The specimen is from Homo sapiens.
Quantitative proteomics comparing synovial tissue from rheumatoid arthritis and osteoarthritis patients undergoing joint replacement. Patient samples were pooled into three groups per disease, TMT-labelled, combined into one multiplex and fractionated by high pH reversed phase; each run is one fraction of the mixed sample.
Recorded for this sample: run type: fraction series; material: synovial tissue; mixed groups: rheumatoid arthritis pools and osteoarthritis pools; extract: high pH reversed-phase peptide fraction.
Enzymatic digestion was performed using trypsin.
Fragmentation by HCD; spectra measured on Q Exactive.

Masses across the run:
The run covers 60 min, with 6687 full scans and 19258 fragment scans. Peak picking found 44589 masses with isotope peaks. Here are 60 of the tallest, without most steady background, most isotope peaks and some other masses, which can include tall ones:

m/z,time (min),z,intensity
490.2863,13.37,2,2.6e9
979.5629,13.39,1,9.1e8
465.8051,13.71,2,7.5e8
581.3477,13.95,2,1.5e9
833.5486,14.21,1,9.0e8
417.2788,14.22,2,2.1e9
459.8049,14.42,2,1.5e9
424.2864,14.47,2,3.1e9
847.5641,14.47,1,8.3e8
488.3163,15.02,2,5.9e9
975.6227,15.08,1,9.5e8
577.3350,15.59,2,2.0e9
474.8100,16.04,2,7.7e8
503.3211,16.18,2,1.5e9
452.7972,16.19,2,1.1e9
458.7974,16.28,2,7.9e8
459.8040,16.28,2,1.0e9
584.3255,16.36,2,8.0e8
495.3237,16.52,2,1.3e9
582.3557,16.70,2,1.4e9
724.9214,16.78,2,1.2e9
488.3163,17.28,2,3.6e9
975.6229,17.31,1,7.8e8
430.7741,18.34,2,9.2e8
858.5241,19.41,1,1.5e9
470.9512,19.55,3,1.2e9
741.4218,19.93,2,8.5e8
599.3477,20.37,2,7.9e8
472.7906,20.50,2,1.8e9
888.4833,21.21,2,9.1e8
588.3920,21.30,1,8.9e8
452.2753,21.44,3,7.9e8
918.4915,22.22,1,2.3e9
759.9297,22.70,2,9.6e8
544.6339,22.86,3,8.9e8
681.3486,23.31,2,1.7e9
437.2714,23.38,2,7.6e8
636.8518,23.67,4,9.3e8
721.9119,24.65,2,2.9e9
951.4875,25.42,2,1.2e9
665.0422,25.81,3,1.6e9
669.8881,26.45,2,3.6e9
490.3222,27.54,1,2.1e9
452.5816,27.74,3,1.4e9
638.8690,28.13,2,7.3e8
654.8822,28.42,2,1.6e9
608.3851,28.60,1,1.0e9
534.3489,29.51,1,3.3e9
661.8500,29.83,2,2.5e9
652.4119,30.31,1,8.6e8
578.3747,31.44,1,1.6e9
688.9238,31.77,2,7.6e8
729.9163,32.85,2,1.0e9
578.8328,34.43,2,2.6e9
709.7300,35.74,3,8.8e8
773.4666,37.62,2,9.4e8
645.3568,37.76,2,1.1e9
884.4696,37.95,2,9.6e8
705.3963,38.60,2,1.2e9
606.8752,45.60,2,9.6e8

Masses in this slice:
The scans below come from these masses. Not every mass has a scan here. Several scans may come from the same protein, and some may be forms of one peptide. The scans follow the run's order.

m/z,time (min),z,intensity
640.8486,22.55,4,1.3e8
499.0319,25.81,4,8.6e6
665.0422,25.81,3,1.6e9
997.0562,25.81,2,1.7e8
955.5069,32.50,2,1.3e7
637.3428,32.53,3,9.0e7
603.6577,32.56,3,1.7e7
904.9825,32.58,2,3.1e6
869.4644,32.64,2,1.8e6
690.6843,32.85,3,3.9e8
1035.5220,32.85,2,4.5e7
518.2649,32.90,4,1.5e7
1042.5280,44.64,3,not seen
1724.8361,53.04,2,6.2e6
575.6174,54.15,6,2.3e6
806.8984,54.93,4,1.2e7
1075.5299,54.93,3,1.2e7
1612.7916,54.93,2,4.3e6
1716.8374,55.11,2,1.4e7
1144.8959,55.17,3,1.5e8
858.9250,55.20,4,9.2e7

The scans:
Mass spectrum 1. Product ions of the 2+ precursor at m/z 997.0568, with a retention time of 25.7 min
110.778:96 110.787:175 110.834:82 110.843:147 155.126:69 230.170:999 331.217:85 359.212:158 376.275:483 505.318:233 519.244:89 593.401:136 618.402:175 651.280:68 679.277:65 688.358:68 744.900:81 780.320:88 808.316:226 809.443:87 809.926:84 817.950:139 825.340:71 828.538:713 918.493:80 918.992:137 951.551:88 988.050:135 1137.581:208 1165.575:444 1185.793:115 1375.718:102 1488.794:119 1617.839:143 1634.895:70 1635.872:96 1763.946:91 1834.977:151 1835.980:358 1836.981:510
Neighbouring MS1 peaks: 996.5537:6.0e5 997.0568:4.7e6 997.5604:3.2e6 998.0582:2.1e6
Ranking:
* [+229.1629]-EC[+57.0215]C[+57.0215]EK[+229.1629]PLLEK[+229.1629] (99%)
From: Albumin (ALB, P02768)
Explained peaks: y1 376.275, y2 505.318, y3 618.402, y5 828.538, y6 1185.793, y6²⁺ 593.401, y9 1634.895, y9²⁺ 817.950, b1 359.212, b2 519.244, b3 679.277, b4 808.316, b5 1165.575, b7 1375.718, b7²⁺ 688.358, b8 1488.794, b8²⁺ 744.900, b9 1617.839, y9-NH3²⁺ 809.443, a1 331.217, a3 651.280, a4 780.320, a5 1137.581, precursor-H2O²⁺ 988.050, whole tag 230.170

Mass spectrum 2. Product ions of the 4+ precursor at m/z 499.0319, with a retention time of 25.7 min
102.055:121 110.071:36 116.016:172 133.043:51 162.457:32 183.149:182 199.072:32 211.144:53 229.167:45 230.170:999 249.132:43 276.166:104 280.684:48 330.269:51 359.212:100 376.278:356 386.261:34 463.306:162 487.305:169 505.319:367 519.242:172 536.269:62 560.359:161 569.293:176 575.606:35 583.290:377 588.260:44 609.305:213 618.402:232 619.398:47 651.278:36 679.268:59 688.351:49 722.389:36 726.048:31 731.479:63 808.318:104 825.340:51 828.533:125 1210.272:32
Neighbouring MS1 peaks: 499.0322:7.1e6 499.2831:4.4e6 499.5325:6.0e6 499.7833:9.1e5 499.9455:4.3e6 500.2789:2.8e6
Same neutral mass as scan 1, in a different charge state and at about the same time. The peaks in common include scan 1's b2, b3, b4, b7²⁺, y1, y2, y3 and y5.
Ranking:
* [+229.1629]-EC[+57.0215]C[+57.0215]EK[+229.1629]PLLEK[+229.1629] (99%)
From: Albumin (ALB, P02768)
Explained peaks: y1 376.278, y2 505.319, y3 618.402, y4 731.479, y5 828.533, b1 359.212, b2 519.242, b3 679.268, b4 808.318, b5²⁺ 583.290, b7²⁺ 688.351, y2-H2O 487.305, a3 651.278, internal PL-CO 183.149, internal PL 211.144, immonium E 102.055, immonium C(cam) 133.043, whole tag 230.170

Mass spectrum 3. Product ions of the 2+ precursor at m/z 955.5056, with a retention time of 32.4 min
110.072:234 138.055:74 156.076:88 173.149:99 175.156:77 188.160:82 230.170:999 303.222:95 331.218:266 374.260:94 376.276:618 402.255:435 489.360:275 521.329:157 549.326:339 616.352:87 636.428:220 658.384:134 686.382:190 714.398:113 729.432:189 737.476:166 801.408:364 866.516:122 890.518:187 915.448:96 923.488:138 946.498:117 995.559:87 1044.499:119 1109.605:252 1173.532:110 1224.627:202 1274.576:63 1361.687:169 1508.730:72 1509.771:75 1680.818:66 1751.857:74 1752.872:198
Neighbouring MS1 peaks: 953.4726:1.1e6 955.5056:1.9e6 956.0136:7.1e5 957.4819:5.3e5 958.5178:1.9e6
Ranking:
* [+229.1629]-TAFHDNEETFLK[+229.1629] (99%)
From: Albumin (ALB, P02768)
Explained peaks: y1 376.276, y2 489.360, y3 636.428, y4 737.476, y5 866.516, y6 995.559, y7 1109.605, y8 1224.627, y9 1361.687, b1 331.218, b2 402.255, b3 549.326, b4 686.382, b5 801.408, b6 915.448, b7 1044.499, b8 1173.532, b9 1274.576, a1 303.222, a2 374.260, a3 521.329, a4 658.384, precursor-H2O²⁺ 946.498, immonium H 110.072, whole tag 230.170

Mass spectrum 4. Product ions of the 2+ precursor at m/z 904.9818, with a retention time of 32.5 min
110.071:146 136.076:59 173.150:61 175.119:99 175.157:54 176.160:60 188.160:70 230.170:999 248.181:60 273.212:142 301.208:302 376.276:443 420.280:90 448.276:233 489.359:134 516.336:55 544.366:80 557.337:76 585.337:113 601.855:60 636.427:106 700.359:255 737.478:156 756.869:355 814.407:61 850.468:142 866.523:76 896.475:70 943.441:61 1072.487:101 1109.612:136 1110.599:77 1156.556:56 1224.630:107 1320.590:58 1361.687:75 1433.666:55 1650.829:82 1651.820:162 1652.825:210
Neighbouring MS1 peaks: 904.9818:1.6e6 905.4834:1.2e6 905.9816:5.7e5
Relative to scan 3, this peptide measures about 101.05 Da lighter. Recurring here: that scan's y1, y2, y3, y4, y5, y7, y8 and y9. Moved by the same mass: that scan's b2 to 301.208 (b1 here), b3 to 448.276 (b2 here), b4 to 585.337 (b3 here), b5 to 700.359 (b4 here), b6 to 814.407 (b5 here).
Ranking:
* [+229.1629]-AFHDNEETFLK[+229.1629] (99%)
From: Albumin (ALB, P02768)
Explained peaks: y1 376.276, y2 489.359, y3 636.427, y4 737.478, y5 866.523, y7 1109.612, y8 1224.630, y9 1361.687, b1 301.208, b2 448.276, b3 585.337, b4 700.359, b5 814.407, b6 943.441, b7 1072.487, b9 1320.590, a1 273.212, a2 420.280, a3 557.337, precursor-NH3²⁺ 896.475, immonium H 110.071, whole tag 230.170

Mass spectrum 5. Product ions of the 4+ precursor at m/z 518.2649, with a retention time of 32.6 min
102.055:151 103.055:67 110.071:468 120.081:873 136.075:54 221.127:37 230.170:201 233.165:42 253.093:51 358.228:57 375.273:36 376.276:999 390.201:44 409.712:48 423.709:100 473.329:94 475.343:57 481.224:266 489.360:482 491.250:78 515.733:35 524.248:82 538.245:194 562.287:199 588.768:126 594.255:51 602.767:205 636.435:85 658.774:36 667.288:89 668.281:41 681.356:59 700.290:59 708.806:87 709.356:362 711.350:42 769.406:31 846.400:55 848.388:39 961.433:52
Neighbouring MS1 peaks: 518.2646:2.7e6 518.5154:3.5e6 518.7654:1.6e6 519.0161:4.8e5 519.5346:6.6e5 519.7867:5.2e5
Compared with scan 3, this peptide measures about 160.03 Da heavier. Shared peaks include scan 3's y1, y2 and y3. Shifted by that mass: scan 3's b1 to 491.250 (b2 here), b2 to 562.287 (b3 here), b3 to 709.356 (b4 here), b5 to 961.433 (b6 here).
Ranking:
* [+229.1629]-C[+57.0215]TAFHDNEETFLK[+229.1629] (99%)
From: Albumin (ALB, P02768)
Explained peaks: y1 376.276, y2 489.360, y3 636.435, y9²⁺ 681.356, b1 390.201, b2 491.250, b3 562.287, b4 709.356, b5²⁺ 423.709, b6 961.433, b6²⁺ 481.224, b7²⁺ 538.245, b8²⁺ 602.767, b9²⁺ 667.288, b8-NH3²⁺ 594.255, b9-NH3²⁺ 658.774, b10-H2O²⁺ 708.806, internal HD 253.093, immonium E 102.055, immonium H 110.071, immonium F 120.081, whole tag 230.170

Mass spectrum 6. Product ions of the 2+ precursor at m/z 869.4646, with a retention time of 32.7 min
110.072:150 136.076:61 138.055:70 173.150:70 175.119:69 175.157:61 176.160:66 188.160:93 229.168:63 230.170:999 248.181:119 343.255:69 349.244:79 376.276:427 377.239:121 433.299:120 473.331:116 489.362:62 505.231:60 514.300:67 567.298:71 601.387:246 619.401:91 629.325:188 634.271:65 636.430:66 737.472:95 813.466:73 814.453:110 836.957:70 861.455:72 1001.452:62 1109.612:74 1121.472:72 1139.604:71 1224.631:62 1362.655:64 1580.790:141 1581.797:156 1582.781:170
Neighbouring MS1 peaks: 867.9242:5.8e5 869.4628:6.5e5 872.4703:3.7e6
Against scan 4, this peptide measures about 71.03 Da lighter. Shared peaks include that scan's y1, y2, y3, y4, y7 and y8. Shifted by that mass: that scan's b2 to 377.239 (b1 here), b3 to 514.300 (b2 here), b4 to 629.325 (b3 here), b7 to 1001.452 (b6 here).
Ranking:
* [+229.1629]-FHDNEETFLK[+229.1629] (99%)
From: Albumin (ALB, P02768)
Explained peaks: y1 376.276, y2 489.362, y3 636.430, y4 737.472, y7 1109.612, y8 1224.631, b1 377.239, b2 514.300, b3 629.325, b6 1001.452, b9 1362.655, y3-NH3 619.401, a1 349.244, immonium H 110.072, whole tag 230.170

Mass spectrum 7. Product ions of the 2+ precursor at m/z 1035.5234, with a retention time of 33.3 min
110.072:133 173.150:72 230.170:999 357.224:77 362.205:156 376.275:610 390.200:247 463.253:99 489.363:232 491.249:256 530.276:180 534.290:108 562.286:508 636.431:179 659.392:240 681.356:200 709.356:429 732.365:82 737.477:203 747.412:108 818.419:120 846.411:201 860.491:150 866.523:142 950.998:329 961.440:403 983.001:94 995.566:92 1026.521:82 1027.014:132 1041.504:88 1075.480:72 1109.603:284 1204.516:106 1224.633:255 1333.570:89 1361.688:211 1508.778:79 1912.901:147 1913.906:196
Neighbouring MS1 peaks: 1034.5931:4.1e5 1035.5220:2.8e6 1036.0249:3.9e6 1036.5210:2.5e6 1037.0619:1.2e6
The same neutral mass as scan 5, at another charge. The peaks in common include scan 5's b2, b3, b4, b6, y1, y2, y3 and y9²⁺.
Ranking:
* [+229.1629]-C[+57.0215]TAFHDNEETFLK[+229.1629] (99%)
From: Albumin (ALB, P02768)
Explained peaks: y1 376.275, y2 489.363, y3 636.431, y4 737.477, y5 866.523, y6 995.566, y7 1109.603, y8 1224.633, y9 1361.688, y9²⁺ 681.356, y10 1508.778, b1 390.200, b2 491.249, b3 562.286, b4 709.356, b5 846.411, b6 961.440, b7 1075.480, b8 1204.516, b9 1333.570, a1 362.205, a2 463.253, a3 534.290, a5 818.419, precursor-H2O²⁺ 1026.521, precursor-NH3²⁺ 1027.014, immonium H 110.072, whole tag 230.170

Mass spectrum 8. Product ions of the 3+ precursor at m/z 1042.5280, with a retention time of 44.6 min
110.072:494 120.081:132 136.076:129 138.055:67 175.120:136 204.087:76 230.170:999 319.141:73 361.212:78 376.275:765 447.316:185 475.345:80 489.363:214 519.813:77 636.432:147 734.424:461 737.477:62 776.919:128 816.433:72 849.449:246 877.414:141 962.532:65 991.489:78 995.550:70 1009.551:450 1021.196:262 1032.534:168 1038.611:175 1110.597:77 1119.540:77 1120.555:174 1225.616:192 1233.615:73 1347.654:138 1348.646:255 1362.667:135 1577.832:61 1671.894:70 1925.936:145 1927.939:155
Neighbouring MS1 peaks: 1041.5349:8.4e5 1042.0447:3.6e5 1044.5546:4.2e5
Relative to scan 7, the neutral mass is about 1055.53 Da heavier. Recurring here: scan 7's y1, y2, y3, y4 and y6.
Ranking:
* [+229.1629]-LVRPEVDVM[+15.9949]C[+57.0215]TAFHDN[+0.9840]EETFLK[+229.1629] (90%)
From: Albumin (ALB, P02768)
Explained peaks: y1 376.275, y2 489.363, y3 636.432, y4 737.477, y6 995.550, y7 1110.597, y8 1225.616, y9 1362.667, b7 1038.611, b7²⁺ 519.813, precursor-CH4SO³⁺ 1021.196, immonium H 110.072, immonium F 120.081, whole tag 230.170

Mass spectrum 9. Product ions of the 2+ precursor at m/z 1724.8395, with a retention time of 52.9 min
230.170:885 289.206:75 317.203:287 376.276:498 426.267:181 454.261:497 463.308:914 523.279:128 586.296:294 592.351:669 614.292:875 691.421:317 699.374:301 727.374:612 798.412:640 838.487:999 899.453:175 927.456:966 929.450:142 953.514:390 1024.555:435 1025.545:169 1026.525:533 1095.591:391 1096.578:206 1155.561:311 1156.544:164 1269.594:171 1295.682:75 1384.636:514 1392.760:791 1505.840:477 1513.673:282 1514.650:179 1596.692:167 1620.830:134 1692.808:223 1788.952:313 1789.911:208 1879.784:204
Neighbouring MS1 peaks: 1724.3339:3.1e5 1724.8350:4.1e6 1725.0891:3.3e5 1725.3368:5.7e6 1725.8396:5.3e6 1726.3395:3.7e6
Ranking:
* [+229.1629]-SHC[+57.0215]IAEVENDEM[+15.9949]PADLPSLAADFVESK[+229.1629] (99%)
From: Albumin (ALB, P02768)
Explained peaks: y1 376.276, y2 463.308, y3 592.351, y4 691.421, y5 838.487, y6 953.514, y7 1024.555, y8 1095.591, y11 1392.760, y12 1505.840, y15 1788.952, b1 317.203, b2 454.261, b3 614.292, b4 727.374, b5 798.412, b6 927.456, b7 1026.525, b8 1155.561, b10 1384.636, b11 1513.673, a1 289.206, a2 426.267, a3 586.296, whole tag 230.170

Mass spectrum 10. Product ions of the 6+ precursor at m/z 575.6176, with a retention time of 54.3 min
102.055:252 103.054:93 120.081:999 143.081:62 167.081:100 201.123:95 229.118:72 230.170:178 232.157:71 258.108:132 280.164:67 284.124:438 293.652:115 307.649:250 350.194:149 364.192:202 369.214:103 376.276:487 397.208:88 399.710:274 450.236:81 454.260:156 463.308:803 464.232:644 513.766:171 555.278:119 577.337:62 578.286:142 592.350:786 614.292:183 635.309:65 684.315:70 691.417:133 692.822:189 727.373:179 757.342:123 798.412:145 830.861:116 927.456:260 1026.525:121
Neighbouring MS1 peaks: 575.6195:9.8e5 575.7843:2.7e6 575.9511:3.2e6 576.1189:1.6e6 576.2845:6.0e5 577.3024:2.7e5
Same neutral mass as scan 9, at another charge. Recurring here: scan 9's b4, b5, b6, b7, y1, y2, y3 and y4.
Ranking:
* [+229.1629]-SHC[+57.0215]IAEVENDEM[+15.9949]PADLPSLAADFVESK[+229.1629] (99%)
From: Albumin (ALB, P02768)
Explained peaks: y1 376.276, y2 463.308, y2²⁺ 232.157, y3 592.350, y4 691.417, b2 454.260, b3 614.292, b3²⁺ 307.649, b4 727.373, b4²⁺ 364.192, b5 798.412, b5²⁺ 399.710, b6 927.456, b6²⁺ 464.232, b7 1026.525, b7²⁺ 513.766, b8²⁺ 578.286, b9²⁺ 635.309, b10²⁺ 692.822, b11²⁺ 757.342, b12²⁺ 830.861, b10-NH3²⁺ 684.315, internal AA 143.081, internal SL 201.123, internal EV 229.118, internal AAD 258.108, internal PAD 284.124, internal PSLA 369.214, internal PADL 397.208, internal PSLAAD 555.278, immonium E 102.055, immonium F 120.081, whole tag 230.170

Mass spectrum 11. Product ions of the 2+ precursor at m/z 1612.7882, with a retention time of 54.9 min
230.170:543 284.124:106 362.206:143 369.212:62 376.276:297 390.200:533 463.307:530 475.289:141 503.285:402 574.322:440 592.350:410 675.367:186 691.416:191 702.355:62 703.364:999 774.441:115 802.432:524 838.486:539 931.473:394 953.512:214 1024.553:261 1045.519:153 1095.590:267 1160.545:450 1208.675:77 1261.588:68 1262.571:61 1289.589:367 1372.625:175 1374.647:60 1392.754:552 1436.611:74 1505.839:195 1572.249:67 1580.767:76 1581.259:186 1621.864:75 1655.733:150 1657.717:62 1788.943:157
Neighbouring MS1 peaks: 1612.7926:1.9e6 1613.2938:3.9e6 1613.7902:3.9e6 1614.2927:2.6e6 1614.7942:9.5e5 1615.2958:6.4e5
Compared with scan 10, this peptide measures about 224.10 Da lighter. Shared peaks include scan 10's y1, y2, y3 and y4. Moved by the same mass: scan 10's b3 to 390.200 (b1 here), b4 to 503.285 (b2 here), b5 to 574.322 (b3 here), b6 to 703.364 (b4 here), b7 to 802.432 (b5 here).
Ranking:
* [+229.1629]-C[+57.0215]IAEVENDEM[+15.9949]PADLPSLAADFVESK[+229.1629] (99%)
From: Albumin (ALB, P02768)
Explained peaks: y1 376.276, y2 463.307, y3 592.350, y4 691.416, y5 838.486, y6 953.512, y7 1024.553, y8 1095.590, y9 1208.675, y11 1392.754, y12 1505.839, y15 1788.943, b1 390.200, b2 503.285, b3 574.322, b4 703.364, b5 802.432, b6 931.473, b7 1045.519, b8 1160.545, b9 1289.589, b10 1436.611, b10-CH4SO 1372.625, b13-CH4SO 1655.733, a1 362.206, a2 475.289, a4 675.367, a5 774.441, a9 1261.588, internal PAD 284.124, internal PSLA 369.212, whole tag 230.170

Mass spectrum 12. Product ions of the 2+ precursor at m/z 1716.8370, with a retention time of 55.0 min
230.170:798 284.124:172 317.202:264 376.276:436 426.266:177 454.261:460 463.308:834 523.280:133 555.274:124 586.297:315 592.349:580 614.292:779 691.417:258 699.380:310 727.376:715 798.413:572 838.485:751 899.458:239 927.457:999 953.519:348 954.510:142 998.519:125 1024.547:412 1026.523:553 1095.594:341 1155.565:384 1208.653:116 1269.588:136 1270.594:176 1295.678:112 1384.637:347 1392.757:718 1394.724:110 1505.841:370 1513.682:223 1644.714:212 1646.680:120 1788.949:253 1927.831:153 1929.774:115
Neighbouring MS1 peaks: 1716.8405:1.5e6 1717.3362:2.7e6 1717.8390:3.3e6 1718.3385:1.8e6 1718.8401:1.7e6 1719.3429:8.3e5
Compared with scan 10, the neutral mass is about 16.00 Da lighter. Shared peaks include scan 10's b4, b5, b6, b7, y1, y2, y3 and y4.
Ranking:
* [+229.1629]-SHC[+57.0215]IAEVENDEMPADLPSLAADFVESK[+229.1629] (99%)
From: Albumin (ALB, P02768)
Explained peaks: y1 376.276, y2 463.308, y3 592.349, y4 691.417, y5 838.485, y6 953.519, y7 1024.547, y8 1095.594, y11 1392.757, y12 1505.841, y15 1788.949, b1 317.202, b2 454.261, b3 614.292, b4 727.376, b5 798.413, b6 927.457, b7 1026.523, b8 1155.565, b10 1384.637, b11 1513.682, b12 1644.714, b15 1927.831, a2 426.266, a3 586.297, a4 699.380, a6 899.458, internal PAD 284.124, internal PSLAAD 555.274, whole tag 230.170

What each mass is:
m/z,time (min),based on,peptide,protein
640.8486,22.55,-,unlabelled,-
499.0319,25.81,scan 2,[+229.1629]-EC[+57.0215]C[+57.0215]EK[+229.1629]PLLEK[+229.1629],ALB
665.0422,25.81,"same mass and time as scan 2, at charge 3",[+229.1629]-EC[+57.0215]C[+57.0215]EK[+229.1629]PLLEK[+229.1629],ALB
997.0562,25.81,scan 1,[+229.1629]-EC[+57.0215]C[+57.0215]EK[+229.1629]PLLEK[+229.1629],ALB
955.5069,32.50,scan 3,[+229.1629]-TAFHDNEETFLK[+229.1629],ALB
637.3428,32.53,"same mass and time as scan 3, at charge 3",[+229.1629]-TAFHDNEETFLK[+229.1629],ALB
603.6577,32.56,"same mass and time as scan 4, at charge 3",[+229.1629]-AFHDNEETFLK[+229.1629],ALB
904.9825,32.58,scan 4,[+229.1629]-AFHDNEETFLK[+229.1629],ALB
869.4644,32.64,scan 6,[+229.1629]-FHDNEETFLK[+229.1629],ALB
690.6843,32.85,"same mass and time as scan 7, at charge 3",[+229.1629]-C[+57.0215]TAFHDNEETFLK[+229.1629],ALB
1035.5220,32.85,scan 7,[+229.1629]-C[+57.0215]TAFHDNEETFLK[+229.1629],ALB
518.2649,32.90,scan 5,[+229.1629]-C[+57.0215]TAFHDNEETFLK[+229.1629],ALB
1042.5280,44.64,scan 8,[+229.1629]-LVRPEVDVM[+15.9949]C[+57.0215]TAFHDN[+0.9840]EETFLK[+229.1629],ALB
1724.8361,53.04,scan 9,[+229.1629]-SHC[+57.0215]IAEVENDEM[+15.9949]PADLPSLAADFVESK[+229.1629],ALB
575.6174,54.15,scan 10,[+229.1629]-SHC[+57.0215]IAEVENDEM[+15.9949]PADLPSLAADFVESK[+229.1629],ALB
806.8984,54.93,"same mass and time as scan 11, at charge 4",[+229.1629]-C[+57.0215]IAEVENDEM[+15.9949]PADLPSLAADFVESK[+229.1629],ALB
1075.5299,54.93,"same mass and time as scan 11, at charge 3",[+229.1629]-C[+57.0215]IAEVENDEM[+15.9949]PADLPSLAADFVESK[+229.1629],ALB
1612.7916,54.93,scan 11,[+229.1629]-C[+57.0215]IAEVENDEM[+15.9949]PADLPSLAADFVESK[+229.1629],ALB
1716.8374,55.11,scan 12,[+229.1629]-SHC[+57.0215]IAEVENDEMPADLPSLAADFVESK[+229.1629],ALB
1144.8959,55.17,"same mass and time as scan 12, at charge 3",[+229.1629]-SHC[+57.0215]IAEVENDEMPADLPSLAADFVESK[+229.1629],ALB
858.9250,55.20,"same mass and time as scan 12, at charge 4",[+229.1629]-SHC[+57.0215]IAEVENDEMPADLPSLAADFVESK[+229.1629],ALB

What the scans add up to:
- Scans 1, 2, 3, 4, 5, 6, 7, 8, 9, 10, 11 and 12: 8 peptides of Albumin (ALB, P02768). These scans cover residues 139-160 and 301-337 of its 609 residues.